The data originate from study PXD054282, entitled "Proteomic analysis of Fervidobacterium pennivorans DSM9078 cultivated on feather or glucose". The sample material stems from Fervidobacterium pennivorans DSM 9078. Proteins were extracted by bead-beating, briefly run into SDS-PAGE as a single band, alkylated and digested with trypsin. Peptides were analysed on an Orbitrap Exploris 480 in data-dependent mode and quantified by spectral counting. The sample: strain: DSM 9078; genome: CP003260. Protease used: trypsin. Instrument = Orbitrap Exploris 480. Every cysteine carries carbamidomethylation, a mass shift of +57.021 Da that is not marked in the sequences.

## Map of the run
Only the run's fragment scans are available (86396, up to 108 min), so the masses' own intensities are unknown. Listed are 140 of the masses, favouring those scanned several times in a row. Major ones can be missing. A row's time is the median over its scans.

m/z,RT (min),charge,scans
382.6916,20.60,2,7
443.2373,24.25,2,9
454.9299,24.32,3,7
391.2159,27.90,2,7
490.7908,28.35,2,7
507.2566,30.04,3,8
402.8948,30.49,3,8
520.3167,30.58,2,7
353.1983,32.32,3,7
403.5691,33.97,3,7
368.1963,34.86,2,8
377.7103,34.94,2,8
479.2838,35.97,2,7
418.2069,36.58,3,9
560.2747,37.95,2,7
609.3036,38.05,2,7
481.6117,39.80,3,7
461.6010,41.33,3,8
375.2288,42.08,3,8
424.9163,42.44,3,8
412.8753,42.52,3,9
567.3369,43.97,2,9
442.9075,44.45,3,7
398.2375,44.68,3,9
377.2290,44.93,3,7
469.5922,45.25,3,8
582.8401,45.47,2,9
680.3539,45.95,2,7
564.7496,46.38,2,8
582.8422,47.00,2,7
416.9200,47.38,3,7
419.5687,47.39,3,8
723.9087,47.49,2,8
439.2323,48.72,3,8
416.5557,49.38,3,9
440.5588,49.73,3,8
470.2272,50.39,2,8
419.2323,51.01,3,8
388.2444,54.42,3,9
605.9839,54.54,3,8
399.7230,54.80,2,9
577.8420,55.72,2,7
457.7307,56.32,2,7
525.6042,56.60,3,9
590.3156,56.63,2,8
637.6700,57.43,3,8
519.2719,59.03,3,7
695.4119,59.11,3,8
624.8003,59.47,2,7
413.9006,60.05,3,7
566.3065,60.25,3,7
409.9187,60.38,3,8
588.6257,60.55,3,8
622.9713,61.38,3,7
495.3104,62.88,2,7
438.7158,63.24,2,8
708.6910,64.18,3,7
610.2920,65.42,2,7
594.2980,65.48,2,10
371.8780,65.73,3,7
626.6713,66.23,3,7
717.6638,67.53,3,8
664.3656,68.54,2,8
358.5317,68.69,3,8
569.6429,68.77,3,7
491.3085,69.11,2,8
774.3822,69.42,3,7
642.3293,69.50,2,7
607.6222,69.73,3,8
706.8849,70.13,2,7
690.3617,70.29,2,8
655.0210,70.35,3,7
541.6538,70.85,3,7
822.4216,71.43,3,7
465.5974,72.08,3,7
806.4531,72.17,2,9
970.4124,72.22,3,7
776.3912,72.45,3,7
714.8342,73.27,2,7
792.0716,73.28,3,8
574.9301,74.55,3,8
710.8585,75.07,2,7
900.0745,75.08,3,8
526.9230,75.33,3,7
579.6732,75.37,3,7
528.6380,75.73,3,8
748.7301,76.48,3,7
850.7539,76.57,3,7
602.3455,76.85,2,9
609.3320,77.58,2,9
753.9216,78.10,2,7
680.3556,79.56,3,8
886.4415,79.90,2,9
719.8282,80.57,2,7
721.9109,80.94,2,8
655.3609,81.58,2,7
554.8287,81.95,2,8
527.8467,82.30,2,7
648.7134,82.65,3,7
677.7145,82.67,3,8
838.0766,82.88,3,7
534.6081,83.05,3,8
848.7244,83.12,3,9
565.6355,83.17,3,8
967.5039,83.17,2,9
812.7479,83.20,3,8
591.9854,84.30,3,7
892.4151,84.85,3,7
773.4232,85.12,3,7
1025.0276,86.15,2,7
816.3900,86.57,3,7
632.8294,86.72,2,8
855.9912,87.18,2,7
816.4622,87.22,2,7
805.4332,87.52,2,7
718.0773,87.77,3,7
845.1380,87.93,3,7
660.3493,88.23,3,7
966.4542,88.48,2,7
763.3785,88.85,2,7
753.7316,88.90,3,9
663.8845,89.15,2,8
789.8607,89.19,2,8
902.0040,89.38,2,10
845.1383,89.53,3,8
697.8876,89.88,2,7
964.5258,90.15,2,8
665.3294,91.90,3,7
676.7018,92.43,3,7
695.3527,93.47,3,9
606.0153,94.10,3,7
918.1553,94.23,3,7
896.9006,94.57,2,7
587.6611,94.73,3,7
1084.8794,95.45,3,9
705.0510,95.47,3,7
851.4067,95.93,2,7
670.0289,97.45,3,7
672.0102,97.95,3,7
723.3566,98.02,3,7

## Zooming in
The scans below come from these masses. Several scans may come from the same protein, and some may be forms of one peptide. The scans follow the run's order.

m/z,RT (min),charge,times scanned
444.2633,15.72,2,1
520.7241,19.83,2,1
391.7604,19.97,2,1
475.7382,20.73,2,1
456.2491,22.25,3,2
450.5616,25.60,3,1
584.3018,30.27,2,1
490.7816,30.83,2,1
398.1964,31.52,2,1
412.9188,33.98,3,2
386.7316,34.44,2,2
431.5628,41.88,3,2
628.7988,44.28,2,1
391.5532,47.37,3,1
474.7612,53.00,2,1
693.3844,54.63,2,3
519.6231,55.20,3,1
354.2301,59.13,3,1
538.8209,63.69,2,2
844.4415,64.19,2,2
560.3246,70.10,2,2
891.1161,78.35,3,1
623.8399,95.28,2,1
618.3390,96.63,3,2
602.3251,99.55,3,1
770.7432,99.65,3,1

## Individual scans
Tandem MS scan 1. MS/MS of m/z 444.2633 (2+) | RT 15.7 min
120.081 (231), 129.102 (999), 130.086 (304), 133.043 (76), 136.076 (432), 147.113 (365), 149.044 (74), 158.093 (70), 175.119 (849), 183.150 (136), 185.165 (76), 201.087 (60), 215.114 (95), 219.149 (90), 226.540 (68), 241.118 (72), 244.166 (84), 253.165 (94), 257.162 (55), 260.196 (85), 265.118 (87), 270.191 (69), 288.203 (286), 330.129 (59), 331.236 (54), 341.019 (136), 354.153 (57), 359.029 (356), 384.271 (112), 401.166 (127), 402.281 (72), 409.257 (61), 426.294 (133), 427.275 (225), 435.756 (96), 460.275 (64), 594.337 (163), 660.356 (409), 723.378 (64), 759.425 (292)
Peaks accounted for:
147.113: y1
260.196: y2
331.236: y3
460.275: y4
660.356: y6
759.425: y7
129.102: y1-H2O
130.086: y1-NH3
330.129: internal-AEE
401.166: internal-AEEA
Peptide matches:
1) KVAEEALK [0.99]
Source protein: ATP-dependent protease subunit HslV (hslV, H9UC29)

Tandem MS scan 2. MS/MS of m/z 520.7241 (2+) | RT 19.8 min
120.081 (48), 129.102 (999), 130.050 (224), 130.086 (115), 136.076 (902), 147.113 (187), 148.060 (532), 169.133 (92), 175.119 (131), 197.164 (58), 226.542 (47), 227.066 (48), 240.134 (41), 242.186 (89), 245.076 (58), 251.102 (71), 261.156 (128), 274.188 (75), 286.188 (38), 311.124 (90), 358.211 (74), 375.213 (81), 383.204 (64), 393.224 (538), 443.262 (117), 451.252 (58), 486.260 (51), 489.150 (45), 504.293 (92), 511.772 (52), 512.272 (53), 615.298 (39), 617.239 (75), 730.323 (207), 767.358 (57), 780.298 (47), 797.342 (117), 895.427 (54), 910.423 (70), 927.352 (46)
Peaks accounted for:
148.060: y1
311.124: y2
927.352: y7
242.186: b2
486.260: b4
615.298: b5
730.323: b6
130.050: y1-H2O
136.076: immonium Y
Peptide matches:
1) IKEDEDYE [0.99]
Source protein: Mn-dependent transcriptional regulator (Ferpe_0383, H9UAI0)

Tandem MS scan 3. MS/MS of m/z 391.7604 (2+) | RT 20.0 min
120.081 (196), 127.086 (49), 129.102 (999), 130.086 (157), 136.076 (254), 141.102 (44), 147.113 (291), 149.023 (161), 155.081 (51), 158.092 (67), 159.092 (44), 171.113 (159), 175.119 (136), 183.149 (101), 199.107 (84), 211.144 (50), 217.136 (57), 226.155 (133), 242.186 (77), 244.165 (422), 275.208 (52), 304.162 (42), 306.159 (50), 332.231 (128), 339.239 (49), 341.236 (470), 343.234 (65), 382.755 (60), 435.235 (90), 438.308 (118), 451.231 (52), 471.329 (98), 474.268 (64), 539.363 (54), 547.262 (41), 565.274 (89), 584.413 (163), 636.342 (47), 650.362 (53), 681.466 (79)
Peaks accounted for:
147.113: y1
244.165: y2
343.234: y3
471.329: y4
584.413: y5
681.466: y6
341.236: y6 2+
199.107: b2
129.102: y1-H2O
130.086: y1-NH3
226.155: y2-H2O
171.113: a2
382.755: precursor-H2O 2+
339.239: internal-PLK
438.308: internal-PLKV
Peptide matches:
1) TPLKVPK [0.99]
Source protein: DUF1722 domain-containing protein (Ferpe_1642, H9UDV7)

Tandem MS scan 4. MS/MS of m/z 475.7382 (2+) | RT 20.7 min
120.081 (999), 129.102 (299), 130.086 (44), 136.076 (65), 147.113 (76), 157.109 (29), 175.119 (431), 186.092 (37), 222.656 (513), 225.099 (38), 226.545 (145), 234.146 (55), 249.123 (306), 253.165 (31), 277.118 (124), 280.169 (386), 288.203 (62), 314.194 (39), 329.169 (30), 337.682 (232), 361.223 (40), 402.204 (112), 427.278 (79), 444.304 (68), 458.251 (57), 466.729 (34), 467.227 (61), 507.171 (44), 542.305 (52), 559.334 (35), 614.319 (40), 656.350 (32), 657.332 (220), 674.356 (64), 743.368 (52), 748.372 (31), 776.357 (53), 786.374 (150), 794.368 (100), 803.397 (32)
Peaks accounted for:
175.119: y1
444.304: y3
559.334: y4
280.169: y4 2+
674.356: y5
337.682: y5 2+
803.397: y6
402.204: y6 2+
277.118: b2
507.171: b4
776.357: b6
157.109: y1-H2O
314.194: y2-NH3
427.278: y3-NH3
542.305: y4-NH3
656.350: y5-H2O
657.332: y5-NH3
329.169: y5-NH3 2+
786.374: y6-NH3
249.123: a2
466.729: precursor-H2O 2+
467.227: precursor-NH3 2+
120.081: immonium F
Peptide matches:
1) FEDDIRR [0.75]

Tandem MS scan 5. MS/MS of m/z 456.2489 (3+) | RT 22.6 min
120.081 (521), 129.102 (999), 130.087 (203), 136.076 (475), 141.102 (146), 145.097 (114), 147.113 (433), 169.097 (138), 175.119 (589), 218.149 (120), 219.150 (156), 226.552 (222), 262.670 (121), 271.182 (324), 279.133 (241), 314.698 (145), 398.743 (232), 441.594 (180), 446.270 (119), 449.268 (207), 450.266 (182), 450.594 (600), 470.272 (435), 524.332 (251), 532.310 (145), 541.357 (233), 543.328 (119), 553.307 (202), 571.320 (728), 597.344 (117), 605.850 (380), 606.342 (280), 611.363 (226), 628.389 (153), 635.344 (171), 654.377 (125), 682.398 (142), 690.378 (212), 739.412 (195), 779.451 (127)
Peaks accounted for:
147.113: y1
532.310: y5
690.378: y7
129.102: y1-H2O
130.087: y1-NH3
120.081: b3-H2O 2+
136.076: immonium Y
Peptide matches:
1) AKGVSYASATNAVK [0.60]
Source protein: Mn-dependent transcriptional regulator (Ferpe_0383, H9UAI0), if the peptide is right
Probably mixed in: RALETPASPIRR/3 at m/z 456.27, with y1 175.119, b4 470.272, y4 541.357, b5 571.320, y5 628.389, b7 739.412

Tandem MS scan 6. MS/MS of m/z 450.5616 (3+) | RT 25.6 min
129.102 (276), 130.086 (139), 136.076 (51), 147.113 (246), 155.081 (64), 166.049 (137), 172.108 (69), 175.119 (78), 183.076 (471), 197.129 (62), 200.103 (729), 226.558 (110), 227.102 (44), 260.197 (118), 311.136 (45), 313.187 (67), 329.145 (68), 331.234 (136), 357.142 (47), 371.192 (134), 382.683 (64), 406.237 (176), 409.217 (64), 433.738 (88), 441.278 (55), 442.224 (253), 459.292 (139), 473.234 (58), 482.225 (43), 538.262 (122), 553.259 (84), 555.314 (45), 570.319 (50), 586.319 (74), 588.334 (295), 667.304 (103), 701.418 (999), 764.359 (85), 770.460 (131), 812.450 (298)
Peaks accounted for:
175.119: y1
409.217: y3
538.262: y4
667.304: y5
764.359: y6
382.683: y6 2+
473.234: b4
586.319: b5
136.076: immonium Y
Peptide matches:
1) KNTELPEEAYR [0.90]
Source protein: Mn-dependent transcriptional regulator (Ferpe_0383, H9UAI0)
Probably mixed in: AQLEQAIK/2 at m/z 450.76, with y1 147.113, b2 200.103, y2 260.197, b3 313.187, y3 331.234, y4 459.292, y5 588.334, y6 701.418

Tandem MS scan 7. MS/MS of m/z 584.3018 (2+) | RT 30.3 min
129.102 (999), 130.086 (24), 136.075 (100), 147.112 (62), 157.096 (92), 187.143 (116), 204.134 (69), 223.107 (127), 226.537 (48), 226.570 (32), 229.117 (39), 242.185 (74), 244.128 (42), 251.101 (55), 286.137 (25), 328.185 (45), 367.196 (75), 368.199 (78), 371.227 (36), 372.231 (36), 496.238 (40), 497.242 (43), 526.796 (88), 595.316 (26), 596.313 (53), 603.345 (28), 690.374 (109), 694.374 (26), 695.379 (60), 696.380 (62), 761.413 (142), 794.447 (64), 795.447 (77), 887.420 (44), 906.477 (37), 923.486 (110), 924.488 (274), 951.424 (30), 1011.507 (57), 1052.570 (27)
Peaks accounted for:
147.112: y1
603.345: y6
690.374: y7
761.413: y8
1011.507: y10
157.096: b2
244.128: b3
130.086: y1-NH3
129.102: a2
223.107: internal-SY-CO
251.101: internal-SY
136.075: immonium Y
Peptide matches:
1) GVSYASATNAVK [0.99]
Source protein: Mn-dependent transcriptional regulator (Ferpe_0383, H9UAI0)

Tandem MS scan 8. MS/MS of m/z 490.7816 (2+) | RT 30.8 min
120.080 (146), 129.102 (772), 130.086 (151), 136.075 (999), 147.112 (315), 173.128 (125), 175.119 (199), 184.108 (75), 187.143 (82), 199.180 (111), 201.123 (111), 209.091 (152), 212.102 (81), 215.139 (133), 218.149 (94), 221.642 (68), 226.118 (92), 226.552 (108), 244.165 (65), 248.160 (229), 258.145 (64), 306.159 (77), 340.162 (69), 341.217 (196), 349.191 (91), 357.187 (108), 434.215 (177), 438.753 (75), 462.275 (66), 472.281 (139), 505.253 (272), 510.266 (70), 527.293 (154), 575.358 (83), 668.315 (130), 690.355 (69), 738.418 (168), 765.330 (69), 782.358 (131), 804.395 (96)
Peaks accounted for:
147.112: y1
218.149: y2
349.191: y3
462.275: y4
575.358: y5
738.418: y6
129.102: y1-H2O
130.086: y1-NH3
201.123: y2-NH3
226.118: b2-NH3
136.075: immonium Y
Peptide matches:
1) NKYLLMAK [0.99]
Source protein: DUF1722 domain-containing protein (Ferpe_1642, H9UDV7)
Probably mixed in: KGGNIGYNYAQMR/3 at m/z 491.24, with y1 175.119, y2 306.159, b4 357.187, y3 434.215, y4 505.253, b6 527.293, y5 668.315, b7 690.355, y6 782.358, b8 804.395

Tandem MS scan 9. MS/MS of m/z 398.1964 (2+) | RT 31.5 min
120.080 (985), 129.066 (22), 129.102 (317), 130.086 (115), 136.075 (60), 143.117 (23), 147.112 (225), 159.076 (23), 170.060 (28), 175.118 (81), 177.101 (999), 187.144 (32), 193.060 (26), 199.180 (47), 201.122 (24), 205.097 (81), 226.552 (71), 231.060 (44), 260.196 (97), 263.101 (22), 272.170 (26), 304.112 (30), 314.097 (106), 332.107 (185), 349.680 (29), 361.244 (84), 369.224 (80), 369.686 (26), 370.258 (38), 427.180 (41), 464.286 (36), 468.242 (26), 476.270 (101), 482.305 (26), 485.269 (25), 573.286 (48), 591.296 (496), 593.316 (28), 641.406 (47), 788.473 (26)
Peaks accounted for:
147.112: y1
260.196: y2
361.244: y3
476.270: y4
591.296: y5
369.686: y6 2+
205.097: b2
129.102: y1-H2O
130.086: y1-NH3
573.286: y5-H2O
177.101: a2
231.060: internal-DD
263.101: internal-FD
314.097: internal-DDT-H2O
332.107: internal-DDT
120.080: immonium F
Peptide matches:
1) GFDDTIK [0.99]
Source protein: DUF1722 domain-containing protein (Ferpe_1642, H9UDV7)

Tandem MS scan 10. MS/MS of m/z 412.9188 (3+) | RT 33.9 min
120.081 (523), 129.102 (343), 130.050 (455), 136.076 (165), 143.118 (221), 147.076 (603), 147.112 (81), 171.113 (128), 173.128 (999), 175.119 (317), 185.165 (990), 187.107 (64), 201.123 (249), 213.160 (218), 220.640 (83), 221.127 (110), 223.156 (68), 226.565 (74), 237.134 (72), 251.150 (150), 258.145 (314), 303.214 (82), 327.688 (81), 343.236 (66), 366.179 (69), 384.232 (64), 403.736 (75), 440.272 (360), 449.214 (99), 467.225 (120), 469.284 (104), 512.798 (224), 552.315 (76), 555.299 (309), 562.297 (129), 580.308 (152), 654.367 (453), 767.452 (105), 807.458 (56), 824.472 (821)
Peaks accounted for:
175.119: y1
303.214: y2
440.272: y3
220.640: y3 2+
555.299: y4
654.367: y5
327.688: y5 2+
767.452: y6
384.232: y6 2+
824.472: y7
469.284: y8 2+
512.798: y9 2+
213.160: b2
403.736: y7-H2O 2+
185.165: a2
143.118: internal-LG-CO
171.113: internal-LG
173.128: internal-SL-CO
187.107: internal-VS
201.123: internal-SL
258.145: internal-SLG
Peptide matches:
1) LVSLGLVDHKR [0.99]
Source protein: Mn-dependent transcriptional regulator (Ferpe_0383, H9UAI0)

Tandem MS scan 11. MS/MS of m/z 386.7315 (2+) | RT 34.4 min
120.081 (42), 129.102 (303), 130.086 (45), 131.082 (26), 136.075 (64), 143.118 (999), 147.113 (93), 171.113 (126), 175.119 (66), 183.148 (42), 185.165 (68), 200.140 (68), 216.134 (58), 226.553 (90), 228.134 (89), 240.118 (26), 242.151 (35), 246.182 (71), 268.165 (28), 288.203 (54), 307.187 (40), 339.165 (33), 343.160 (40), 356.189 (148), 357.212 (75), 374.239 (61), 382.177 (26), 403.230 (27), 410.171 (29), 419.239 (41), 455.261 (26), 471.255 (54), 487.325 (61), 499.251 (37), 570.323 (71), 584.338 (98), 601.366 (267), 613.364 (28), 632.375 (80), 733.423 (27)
Peaks accounted for:
487.325: y5
171.113: b2
343.160: b4
471.255: b5
570.323: b6
584.338: y6-H2O
143.118: a2
Peptide matches:
1) IGDGKVLA [0.98]
Source protein: ATP-dependent protease subunit HslV (hslV, H9UC29)

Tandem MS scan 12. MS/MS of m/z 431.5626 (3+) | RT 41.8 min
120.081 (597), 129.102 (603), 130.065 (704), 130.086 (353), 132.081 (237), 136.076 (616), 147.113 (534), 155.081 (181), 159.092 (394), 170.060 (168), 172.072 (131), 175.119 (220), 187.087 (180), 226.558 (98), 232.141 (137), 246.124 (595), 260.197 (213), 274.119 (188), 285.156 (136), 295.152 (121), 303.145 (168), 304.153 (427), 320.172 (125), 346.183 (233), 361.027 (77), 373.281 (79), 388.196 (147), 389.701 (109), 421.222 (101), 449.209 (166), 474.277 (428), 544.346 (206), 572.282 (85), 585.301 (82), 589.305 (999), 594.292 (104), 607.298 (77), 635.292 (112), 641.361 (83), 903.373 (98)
Peaks accounted for:
147.113: y1
260.197: y2
373.281: y3
544.346: y5
320.172: b2
449.209: b3
635.292: b4
129.102: y1-H2O
130.086: y1-NH3
641.361: y6-NH3
303.145: b2-NH3
903.373: b7-NH3
421.222: a3
607.298: a4
285.156: internal-GNL
136.076: immonium Y
159.092: immonium W
Peptide matches:
1) YREWNGNLLK [0.99]
Source protein: ATP-dependent protease subunit HslV (hslV, H9UC29)

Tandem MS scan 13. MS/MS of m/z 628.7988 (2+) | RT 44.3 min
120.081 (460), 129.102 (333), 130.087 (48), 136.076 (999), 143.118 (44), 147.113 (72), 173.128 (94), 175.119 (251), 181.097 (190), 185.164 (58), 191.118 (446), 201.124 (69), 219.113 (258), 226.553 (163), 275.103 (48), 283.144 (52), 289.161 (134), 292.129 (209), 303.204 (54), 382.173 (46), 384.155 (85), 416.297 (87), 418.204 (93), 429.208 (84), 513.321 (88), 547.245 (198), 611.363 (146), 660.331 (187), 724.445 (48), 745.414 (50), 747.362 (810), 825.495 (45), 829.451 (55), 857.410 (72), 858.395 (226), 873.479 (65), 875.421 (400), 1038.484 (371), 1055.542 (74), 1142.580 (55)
Peaks accounted for:
175.119: y1
289.161: y2
418.204: y3
547.245: y4
660.331: y5
747.362: y6
875.421: y7
1038.484: y8
219.113: b2
382.173: b3
857.410: y7-H2O
858.395: y7-NH3
429.208: y7-H2O 2+
191.118: a2
173.128: internal-SI-CO
201.124: internal-SI
292.129: internal-YQ
120.081: immonium F
136.076: immonium Y
Peptide matches:
1) AFYQSIEENR [0.99]
Source protein: Membrane protein (Ferpe_1827, H9UED5)

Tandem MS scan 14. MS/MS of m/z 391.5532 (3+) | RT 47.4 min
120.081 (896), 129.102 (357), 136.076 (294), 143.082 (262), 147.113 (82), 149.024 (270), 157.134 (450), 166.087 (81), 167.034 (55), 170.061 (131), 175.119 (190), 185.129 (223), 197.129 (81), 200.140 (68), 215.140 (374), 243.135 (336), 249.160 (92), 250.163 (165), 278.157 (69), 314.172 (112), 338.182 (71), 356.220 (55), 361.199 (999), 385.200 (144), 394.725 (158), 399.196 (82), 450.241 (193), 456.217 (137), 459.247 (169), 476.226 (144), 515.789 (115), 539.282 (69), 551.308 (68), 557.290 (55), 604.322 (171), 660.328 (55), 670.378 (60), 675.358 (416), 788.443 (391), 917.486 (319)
Peaks accounted for:
175.119: y1
361.199: y2
476.226: y3
604.322: y4
675.358: y5
338.182: y5 2+
788.443: y6
394.725: y6 2+
917.486: y7
459.247: y7 2+
515.789: y8 2+
551.308: y9 2+
143.082: b2
450.241: y7-H2O 2+
157.134: internal-AI-CO
185.129: internal-AI
200.140: internal-AK
215.140: internal-IE-CO
243.135: internal-IE
314.172: internal-AIE
356.220: internal-IEL
Peptide matches:
1) AAIELAKDWR [0.99]
Source protein: ATP-dependent protease subunit HslV (hslV, H9UC29)

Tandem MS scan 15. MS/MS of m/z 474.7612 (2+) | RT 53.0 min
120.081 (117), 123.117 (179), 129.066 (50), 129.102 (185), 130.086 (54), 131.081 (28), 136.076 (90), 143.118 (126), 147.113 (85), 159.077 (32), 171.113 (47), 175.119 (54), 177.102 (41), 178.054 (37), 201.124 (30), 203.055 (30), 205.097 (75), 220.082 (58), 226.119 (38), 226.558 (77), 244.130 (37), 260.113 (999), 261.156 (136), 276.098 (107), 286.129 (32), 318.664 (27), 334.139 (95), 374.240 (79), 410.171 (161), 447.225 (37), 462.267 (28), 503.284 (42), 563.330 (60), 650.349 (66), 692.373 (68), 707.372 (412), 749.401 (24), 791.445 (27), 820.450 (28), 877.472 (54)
Peaks accounted for:
147.113: y1
261.156: y2
374.240: y3
503.284: y4
650.349: y5
707.372: y6
820.450: y7
877.472: y8
129.066: b2
129.102: y1-H2O
130.086: y1-NH3
244.130: y2-NH3
334.139: internal-GFE
447.225: internal-IGFE
120.081: immonium F
Peptide matches:
1) AGIGFELNK [0.99]
Source protein: Membrane protein (Ferpe_1827, H9UED5)

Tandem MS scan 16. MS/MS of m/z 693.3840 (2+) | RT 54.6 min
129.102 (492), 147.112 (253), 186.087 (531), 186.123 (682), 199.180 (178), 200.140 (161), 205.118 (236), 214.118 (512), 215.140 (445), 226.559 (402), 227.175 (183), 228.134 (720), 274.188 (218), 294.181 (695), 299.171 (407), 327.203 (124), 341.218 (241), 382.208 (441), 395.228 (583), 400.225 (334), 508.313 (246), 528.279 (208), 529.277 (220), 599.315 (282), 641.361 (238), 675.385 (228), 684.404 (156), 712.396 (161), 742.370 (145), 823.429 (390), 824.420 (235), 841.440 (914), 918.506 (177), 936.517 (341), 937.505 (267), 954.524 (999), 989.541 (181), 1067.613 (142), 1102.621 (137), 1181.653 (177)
Peaks accounted for: none
Peptide matches: no peptide assigned

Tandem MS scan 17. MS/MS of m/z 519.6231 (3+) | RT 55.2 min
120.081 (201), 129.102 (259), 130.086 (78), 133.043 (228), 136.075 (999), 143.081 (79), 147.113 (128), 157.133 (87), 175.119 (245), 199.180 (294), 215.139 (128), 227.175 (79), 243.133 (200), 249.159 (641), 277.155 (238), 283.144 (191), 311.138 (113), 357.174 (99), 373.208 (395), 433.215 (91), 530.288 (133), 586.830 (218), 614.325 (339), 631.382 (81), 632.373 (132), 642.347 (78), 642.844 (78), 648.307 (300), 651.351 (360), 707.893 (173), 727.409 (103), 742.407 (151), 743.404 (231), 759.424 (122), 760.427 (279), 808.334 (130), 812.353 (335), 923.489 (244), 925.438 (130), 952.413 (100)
Compared with scan 14, this peptide measures about 384.21 Da heavier. Shared peaks include that scan's b2 and y1. Moved by the same mass, divided by the ion's charge: scan 14's y5 2+ to 530.288 (y8 2+ here), y6 2+ to 586.830 (y9 2+ here), y7 2+ to 651.351 (y10 2+ here), y8 2+ to 707.893 (y11 2+ here).
Peaks accounted for:
175.119: y1
373.208: y5 2+
530.288: y8 2+
586.830: y9 2+
651.351: y10 2+
707.893: y11 2+
143.081: b2
642.347: y10-H2O 2+
642.844: y10-H2O 2+ isotope
Peptide matches:
1) AAIELAKDWRLDR [0.99]
Source protein: ATP-dependent protease subunit HslV (hslV, H9UC29)

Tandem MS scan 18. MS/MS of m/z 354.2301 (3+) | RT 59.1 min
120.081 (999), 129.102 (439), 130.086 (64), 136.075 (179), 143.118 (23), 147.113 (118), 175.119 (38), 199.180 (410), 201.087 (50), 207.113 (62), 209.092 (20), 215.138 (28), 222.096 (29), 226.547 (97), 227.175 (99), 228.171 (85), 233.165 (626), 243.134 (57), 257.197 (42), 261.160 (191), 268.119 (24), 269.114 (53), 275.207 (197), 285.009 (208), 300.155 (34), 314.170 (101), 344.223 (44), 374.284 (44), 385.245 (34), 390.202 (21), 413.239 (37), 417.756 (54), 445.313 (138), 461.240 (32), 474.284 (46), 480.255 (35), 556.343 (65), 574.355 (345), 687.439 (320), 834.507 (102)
Peaks accounted for:
147.113: y1
275.207: y2
445.313: y4
574.355: y5
687.439: y6
344.223: y6 2+
834.507: y7
417.756: y7 2+
227.175: b2
129.102: y1-H2O
130.086: y1-NH3
257.197: y2-H2O
556.343: y5-H2O
199.180: a2
201.087: internal-EA
215.138: internal-LE-CO
228.171: internal-VK
233.165: internal-LF-CO
243.134: internal-LE
261.160: internal-LF
300.155: internal-EAV
314.170: internal-LEA
390.202: internal-FLE
413.239: internal-LEAV
461.240: internal-FLEA
120.081: immonium F
Peptide matches:
1) LLFLEAVKK [0.99]
Source protein: Membrane protein (Ferpe_1827, H9UED5)

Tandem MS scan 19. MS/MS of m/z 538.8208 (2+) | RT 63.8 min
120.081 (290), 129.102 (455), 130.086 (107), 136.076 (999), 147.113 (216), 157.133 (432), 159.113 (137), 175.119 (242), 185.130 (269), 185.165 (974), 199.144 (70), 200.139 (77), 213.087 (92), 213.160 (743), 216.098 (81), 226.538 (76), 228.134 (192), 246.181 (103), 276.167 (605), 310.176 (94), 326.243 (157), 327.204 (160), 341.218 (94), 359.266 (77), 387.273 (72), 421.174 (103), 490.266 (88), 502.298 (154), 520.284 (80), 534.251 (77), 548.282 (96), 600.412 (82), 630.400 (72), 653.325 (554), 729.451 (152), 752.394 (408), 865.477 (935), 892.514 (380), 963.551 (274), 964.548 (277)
Peaks accounted for:
147.113: y1
246.181: y2
359.266: y3
600.412: y5
729.451: y6
892.514: y7
963.551: y8
185.130: b2
129.102: y1-H2O
130.086: y1-NH3
157.133: a2
421.174: internal-YEQ
136.076: immonium Y
Peptide matches:
1) IAYEQLLVK [0.99]
Source protein: DUF1722 domain-containing protein (Ferpe_1642, H9UDV7)
Probably mixed in: IVLVYVDTR/2 at m/z 539.32, with y1 175.119, b2 213.160, y2 276.167, b3 326.243, y4 490.266, y5 653.325, y6 752.394, y7 865.477, y8 964.548

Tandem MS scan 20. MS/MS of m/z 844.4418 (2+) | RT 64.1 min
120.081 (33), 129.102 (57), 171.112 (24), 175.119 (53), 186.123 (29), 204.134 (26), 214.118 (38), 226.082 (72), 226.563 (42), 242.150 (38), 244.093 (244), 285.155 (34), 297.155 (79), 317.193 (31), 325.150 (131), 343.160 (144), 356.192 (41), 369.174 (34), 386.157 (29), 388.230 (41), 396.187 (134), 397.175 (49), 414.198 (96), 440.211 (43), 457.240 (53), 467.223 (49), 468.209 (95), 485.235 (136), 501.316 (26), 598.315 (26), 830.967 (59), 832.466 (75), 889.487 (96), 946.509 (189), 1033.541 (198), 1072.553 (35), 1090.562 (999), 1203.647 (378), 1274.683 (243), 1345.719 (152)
Peaks accounted for:
175.119: y1
317.193: y3
388.230: y4
501.316: y5
832.466: y8
889.487: y9
946.509: y10
1033.541: y11
1090.562: y12
1203.647: y13
1274.683: y14
1345.719: y15
244.093: b2
343.160: b3
414.198: b4
485.235: b5
598.315: b6
1072.553: y12-H2O
226.082: b2-H2O
325.150: b3-H2O
396.187: b4-H2O
397.175: b4-NH3
467.223: b5-H2O
468.209: b5-NH3
457.240: a5
171.112: internal-VA
186.123: internal-NV-CO
214.118: internal-NV
242.150: internal-VAA
285.155: internal-NVA
356.192: internal-NVAA
Peptide matches:
1) ENVAAIGSGGPYALAAAR [0.99]
Source protein: ATP-dependent protease subunit HslV (hslV, H9UC29)

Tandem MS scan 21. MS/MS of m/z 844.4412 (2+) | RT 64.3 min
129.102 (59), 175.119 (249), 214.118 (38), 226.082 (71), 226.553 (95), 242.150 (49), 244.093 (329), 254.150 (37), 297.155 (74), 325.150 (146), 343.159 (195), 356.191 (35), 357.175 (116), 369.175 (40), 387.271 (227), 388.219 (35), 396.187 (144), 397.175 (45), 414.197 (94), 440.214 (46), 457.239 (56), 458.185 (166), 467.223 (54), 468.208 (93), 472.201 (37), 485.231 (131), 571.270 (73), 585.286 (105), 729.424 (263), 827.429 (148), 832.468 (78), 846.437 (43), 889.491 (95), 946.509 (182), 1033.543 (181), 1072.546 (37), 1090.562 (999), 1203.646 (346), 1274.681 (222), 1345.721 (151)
The same precursor as scan 20 and at about the same time. Recurring here: scan 20's y8, y9, y10, y11, y12, y13, y14 and y15.
Peaks accounted for:
175.119: y1
832.468: y8
889.491: y9
946.509: y10
1033.543: y11
1090.562: y12
1203.646: y13
1274.681: y14
1345.721: y15
244.093: b2
343.159: b3
414.197: b4
485.231: b5
1072.546: y12-H2O
226.082: b2-H2O
325.150: b3-H2O
396.187: b4-H2O
397.175: b4-NH3
467.223: b5-H2O
468.208: b5-NH3
457.239: a5
214.118: internal-NV
242.150: internal-VAA
356.191: internal-NVAA
Peptide matches:
1) ENVAAIGSGGPYALAAAR [0.99]
Source protein: ATP-dependent protease subunit HslV (hslV, H9UC29)

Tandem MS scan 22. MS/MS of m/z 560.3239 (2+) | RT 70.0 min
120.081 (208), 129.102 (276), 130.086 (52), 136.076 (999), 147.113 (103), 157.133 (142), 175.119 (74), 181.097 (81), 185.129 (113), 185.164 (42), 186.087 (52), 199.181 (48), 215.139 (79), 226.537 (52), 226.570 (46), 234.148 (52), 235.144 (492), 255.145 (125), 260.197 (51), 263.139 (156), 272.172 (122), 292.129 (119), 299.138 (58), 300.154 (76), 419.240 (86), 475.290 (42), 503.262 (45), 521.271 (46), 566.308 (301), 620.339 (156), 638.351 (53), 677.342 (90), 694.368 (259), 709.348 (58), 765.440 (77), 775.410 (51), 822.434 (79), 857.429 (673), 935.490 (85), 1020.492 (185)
Peaks accounted for:
147.113: y1
260.197: y2
709.348: y6
822.434: y7
185.129: b2
129.102: y1-H2O
130.086: y1-NH3
157.133: a2
136.076: immonium Y
Peptide matches:
1) ALLLNDYGLK [0.65]
2) ALILNDYGLK [0.30]
Mass alone cannot separate the I and L versions.
Source protein: Membrane protein (Ferpe_1827, H9UED5)
Probably mixed in: VYYQFFPR/2 at m/z 560.28, with y1 175.119, b2 263.139, y2 272.172, y3 419.240, y4 566.308, y5 694.368, y6 857.429, y7 1020.492

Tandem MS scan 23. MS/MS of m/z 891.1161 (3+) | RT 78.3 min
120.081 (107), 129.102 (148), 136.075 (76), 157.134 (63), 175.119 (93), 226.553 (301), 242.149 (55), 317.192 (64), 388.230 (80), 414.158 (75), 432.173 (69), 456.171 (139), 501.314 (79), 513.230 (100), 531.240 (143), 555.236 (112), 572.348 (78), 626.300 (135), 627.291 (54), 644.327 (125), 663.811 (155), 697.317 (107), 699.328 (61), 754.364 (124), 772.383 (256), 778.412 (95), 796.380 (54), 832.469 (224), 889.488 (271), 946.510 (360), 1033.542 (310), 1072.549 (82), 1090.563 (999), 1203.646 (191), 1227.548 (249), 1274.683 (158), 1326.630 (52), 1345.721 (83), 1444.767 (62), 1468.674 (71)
Against scan 20, the neutral mass is about 983.46 Da heavier. The peaks in common include that scan's y8, y9, y10, y11, y12, y13, y14 and y15. Shifted by that mass: scan 20's b2 to 1227.548 (b12 here).
Peaks accounted for:
175.119: y1
317.192: y3
388.230: y4
501.314: y5
572.348: y6
832.469: y8
889.488: y9
946.510: y10
1033.542: y11
1090.563: y12
1203.646: y13
1274.683: y14
1345.721: y15
432.173: b5
531.240: b6
644.327: b7
772.383: b8
1227.548: b12
1072.549: y12-H2O
414.158: b5-H2O
513.230: b6-H2O
242.149: internal-IQ
456.171: internal-PDEN
136.075: immonium Y
Peptide matches:
1) SGTGEVIQPDENVAAIGSGGPYALAAAR [0.99]
Source protein: ATP-dependent protease subunit HslV (hslV, H9UC29)

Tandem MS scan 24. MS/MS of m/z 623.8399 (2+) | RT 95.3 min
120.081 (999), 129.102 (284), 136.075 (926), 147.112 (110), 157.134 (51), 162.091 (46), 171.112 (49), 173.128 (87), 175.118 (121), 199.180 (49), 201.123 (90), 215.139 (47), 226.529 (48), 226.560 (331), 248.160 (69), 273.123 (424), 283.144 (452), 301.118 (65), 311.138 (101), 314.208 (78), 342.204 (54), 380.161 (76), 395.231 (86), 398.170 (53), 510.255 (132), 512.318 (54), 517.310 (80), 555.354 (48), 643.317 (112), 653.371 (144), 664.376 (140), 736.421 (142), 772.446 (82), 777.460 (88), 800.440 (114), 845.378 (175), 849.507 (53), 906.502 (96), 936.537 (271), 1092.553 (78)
Peaks accounted for:
147.112: y1
248.160: y2
395.231: y3
510.255: y4
736.421: y6
849.507: y7
936.537: y8
311.138: b2
398.170: b3
129.102: y1-H2O
380.161: b3-H2O
283.144: a2
173.128: internal-SI-CO
201.123: internal-SI
314.208: internal-SIL
342.204: internal-LID
120.081: immonium F
136.075: immonium Y
Peptide matches:
1) FYSILIDFTK [0.99]
Source protein: Mn-dependent transcriptional regulator (Ferpe_0383, H9UAI0)
Probably mixed in: RPTLANFYELFQITR/3 at m/z 623.67, with y1 175.118, y4 517.310, b6 653.371, y5 664.376, y6 777.460, b7 800.440, y7 906.502, b9 1092.553

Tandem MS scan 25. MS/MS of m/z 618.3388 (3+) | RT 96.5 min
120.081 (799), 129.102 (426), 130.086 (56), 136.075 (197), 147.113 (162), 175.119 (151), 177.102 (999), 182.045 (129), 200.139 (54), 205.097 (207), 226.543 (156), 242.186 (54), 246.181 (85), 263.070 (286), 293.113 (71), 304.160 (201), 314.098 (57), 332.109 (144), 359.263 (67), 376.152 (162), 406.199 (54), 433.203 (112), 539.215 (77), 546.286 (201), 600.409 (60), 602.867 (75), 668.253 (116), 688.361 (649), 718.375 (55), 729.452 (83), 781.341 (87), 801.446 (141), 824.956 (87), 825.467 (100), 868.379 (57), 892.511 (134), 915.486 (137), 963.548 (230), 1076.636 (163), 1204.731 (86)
Relative to scan 19, this peptide measures about 776.37 Da heavier. Recurring here: that scan's y1, y2, y3, y5, y6, y7 and y8.
Peaks accounted for:
147.113: y1
246.181: y2
359.263: y3
600.409: y5
729.452: y6
892.511: y7
963.548: y8
1076.636: y9
1204.731: y10
602.867: y10 2+
824.956: y14 2+
205.097: b2
129.102: y1-H2O
130.086: y1-NH3
177.102: a2
242.186: internal-IK
293.113: internal-YE
314.098: internal-DDT-H2O
332.109: internal-DDT
120.081: immonium F
136.075: immonium Y
Peptide matches:
1) GFDDTIKIAYEQLLVK [0.99]
Source protein: DUF1722 domain-containing protein (Ferpe_1642, H9UDV7)
Probably mixed in: DM(+15.99)LYELSANLAALEER/3 at m/z 618.64, with y1 175.119, b2 263.070, y2 304.160, b3 376.152, y3 433.203, b4 539.215, y4 546.286, y6 688.361, b6 781.341, y7 801.446, b7 868.379, y8 915.486

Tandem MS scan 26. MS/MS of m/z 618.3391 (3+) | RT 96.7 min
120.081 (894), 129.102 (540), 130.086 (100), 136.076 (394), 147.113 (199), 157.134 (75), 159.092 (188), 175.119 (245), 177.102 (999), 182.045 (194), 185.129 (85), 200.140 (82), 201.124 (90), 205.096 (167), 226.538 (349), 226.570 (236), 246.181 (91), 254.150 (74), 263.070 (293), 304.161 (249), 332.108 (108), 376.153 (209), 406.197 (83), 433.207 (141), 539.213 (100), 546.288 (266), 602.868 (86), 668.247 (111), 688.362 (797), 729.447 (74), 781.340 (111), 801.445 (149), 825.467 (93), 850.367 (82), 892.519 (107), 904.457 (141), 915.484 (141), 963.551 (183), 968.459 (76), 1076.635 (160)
The same precursor as scan 25 and at about the same time. Shared peaks include that scan's b2, y1, y2, y6, y7, y8, y9 and y10 2+.
Peaks accounted for:
147.113: y1
246.181: y2
729.447: y6
892.519: y7
963.551: y8
1076.635: y9
602.868: y10 2+
205.096: b2
129.102: y1-H2O
130.086: y1-NH3
177.102: a2
332.108: internal-DDT
120.081: immonium F
136.076: immonium Y
Peptide matches:
1) GFDDTIKIAYEQLLVK [0.99]
Source protein: DUF1722 domain-containing protein (Ferpe_1642, H9UDV7)
Probably mixed in: DM(+15.99)LYELSANLAALEER/3 at m/z 618.64, with y1 175.119, b2 263.070, y2 304.161, b3 376.153, y3 433.207, b4 539.213, y4 546.288, y6 688.362, b6 781.340, y7 801.445, y8 915.484

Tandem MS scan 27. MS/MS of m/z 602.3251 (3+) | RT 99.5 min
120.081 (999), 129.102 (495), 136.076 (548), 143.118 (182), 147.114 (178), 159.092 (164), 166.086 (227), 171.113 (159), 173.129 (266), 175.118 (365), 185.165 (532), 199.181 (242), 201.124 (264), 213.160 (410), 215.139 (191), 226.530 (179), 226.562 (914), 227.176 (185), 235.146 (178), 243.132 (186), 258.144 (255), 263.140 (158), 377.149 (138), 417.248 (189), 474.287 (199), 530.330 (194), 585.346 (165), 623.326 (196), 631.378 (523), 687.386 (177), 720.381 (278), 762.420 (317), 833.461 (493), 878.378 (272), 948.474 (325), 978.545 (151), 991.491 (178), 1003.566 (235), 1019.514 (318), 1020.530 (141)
Peaks accounted for:
175.118: y1
417.248: y3
530.330: y4
631.378: y5
762.420: y6
833.461: y7
948.474: y8
1019.514: y9
213.160: b2
687.386: b8
185.165: a2
143.118: internal-AV-CO
171.113: internal-AV
199.181: internal-LL-CO
215.139: internal-TL
227.176: internal-LL
243.132: internal-LE
120.081: immonium F
Peptide matches:
1) VLAGFAGAVADAMTLLER [0.99]
Source protein: ATP-dependent protease subunit HslV (hslV, H9UC29)

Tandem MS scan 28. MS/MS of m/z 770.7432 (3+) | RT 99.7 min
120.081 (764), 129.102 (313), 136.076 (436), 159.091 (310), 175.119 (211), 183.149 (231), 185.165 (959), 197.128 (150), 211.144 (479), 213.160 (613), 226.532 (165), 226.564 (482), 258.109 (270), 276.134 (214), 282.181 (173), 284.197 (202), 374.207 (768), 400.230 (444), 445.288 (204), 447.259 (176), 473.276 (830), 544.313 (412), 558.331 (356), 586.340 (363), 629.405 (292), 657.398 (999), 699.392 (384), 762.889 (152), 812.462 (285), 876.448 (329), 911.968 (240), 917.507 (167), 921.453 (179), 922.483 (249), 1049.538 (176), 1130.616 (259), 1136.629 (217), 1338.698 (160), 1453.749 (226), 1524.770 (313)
Compared with scan 27, the neutral mass is about 505.25 Da heavier. Shared peaks include that scan's b2. Shifted by that mass: that scan's y5 to 1136.629 (y9 here), y7 to 1338.698 (y11 here), y8 to 1453.749 (y12 here), y9 to 1524.770 (y13 here).
Peaks accounted for:
1136.629: y9
1338.698: y11
1453.749: y12
1524.770: y13
762.889: y13 2+
876.448: y16 2+
911.968: y17 2+
1049.538: y20 2+
213.160: b2
284.197: b3
129.102: y1-H2O
185.165: a2
258.109: internal-ADA
276.134: internal-AGF
120.081: immonium F
Peptide matches:
1) VLAGFAGAVADAMTLLERFETK [0.90]
Source protein: ATP-dependent protease subunit HslV (hslV, H9UC29)

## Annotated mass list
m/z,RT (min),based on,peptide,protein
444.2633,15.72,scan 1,KVAEEALK,hslV
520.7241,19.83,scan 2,IKEDEDYE,Mn-dependent transcriptional regulator (H9UAI0)
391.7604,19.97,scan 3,TPLKVPK,DUF1722 domain-containing protein (H9UDV7)
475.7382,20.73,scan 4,FEDDIRR (uncertain),-
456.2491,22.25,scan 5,AKGVSYASATNAVK (uncertain),"Mn-dependent transcriptional regulator (H9UAI0), if the peptide is right"
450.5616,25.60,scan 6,KNTELPEEAYR,Mn-dependent transcriptional regulator (H9UAI0)
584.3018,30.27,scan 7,GVSYASATNAVK,Mn-dependent transcriptional regulator (H9UAI0)
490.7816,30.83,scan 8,NKYLLMAK,DUF1722 domain-containing protein (H9UDV7)
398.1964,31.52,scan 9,GFDDTIK,DUF1722 domain-containing protein (H9UDV7)
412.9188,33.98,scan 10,LVSLGLVDHKR,Mn-dependent transcriptional regulator (H9UAI0)
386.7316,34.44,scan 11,IGDGKVLA,hslV
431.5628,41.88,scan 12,YREWNGNLLK,hslV
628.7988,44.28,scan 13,AFYQSIEENR,Membrane protein (H9UED5)
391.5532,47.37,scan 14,AAIELAKDWR,hslV
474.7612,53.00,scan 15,AGIGFELNK,Membrane protein (H9UED5)
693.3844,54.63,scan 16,unknown,-
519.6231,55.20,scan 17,AAIELAKDWRLDR,hslV
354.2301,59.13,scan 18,LLFLEAVKK,Membrane protein (H9UED5)
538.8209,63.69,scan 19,IAYEQLLVK,DUF1722 domain-containing protein (H9UDV7)
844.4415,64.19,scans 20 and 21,ENVAAIGSGGPYALAAAR,hslV
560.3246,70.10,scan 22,ALLLNDYGLK (I or L uncertain),Membrane protein (H9UED5)
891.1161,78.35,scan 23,SGTGEVIQPDENVAAIGSGGPYALAAAR,hslV
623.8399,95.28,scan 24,FYSILIDFTK,Mn-dependent transcriptional regulator (H9UAI0)
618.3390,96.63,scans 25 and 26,GFDDTIKIAYEQLLVK,DUF1722 domain-containing protein (H9UDV7)
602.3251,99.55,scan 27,VLAGFAGAVADAMTLLER,hslV
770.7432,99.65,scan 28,VLAGFAGAVADAMTLLERFETK,hslV

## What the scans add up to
- Scans 1, 11, 12, 14, 17, 20, 21, 23, 27 and 28: 9 peptides of ATP-dependent protease subunit HslV (hslV, H9UC29). These scans cover residues 51-100, 121-148 and 160-167 of its 186 residues.
- Scans 2, 6, 7, 10 and 24: 5 peptides of Mn-dependent transcriptional regulator (Ferpe_0383, H9UAI0). These scans cover residues 47-58, 60-70, 131-140, 155-165 and 170-177 of its 177 residues. Scan 5 may belong here too.
- Scans 3, 8, 9, 19, 25 and 26: 5 peptides of DUF1722 domain-containing protein (Ferpe_1642, H9UDV7). These scans cover residues 186-193, 209-224 and 228-234 of its 316 residues.
- Scans 13, 15, 18 and 22: 4 peptides of Membrane protein (Ferpe_1827, H9UED5). These scans cover residues 2-10, 219-227, 299-308 and 352-361 of its 470 residues.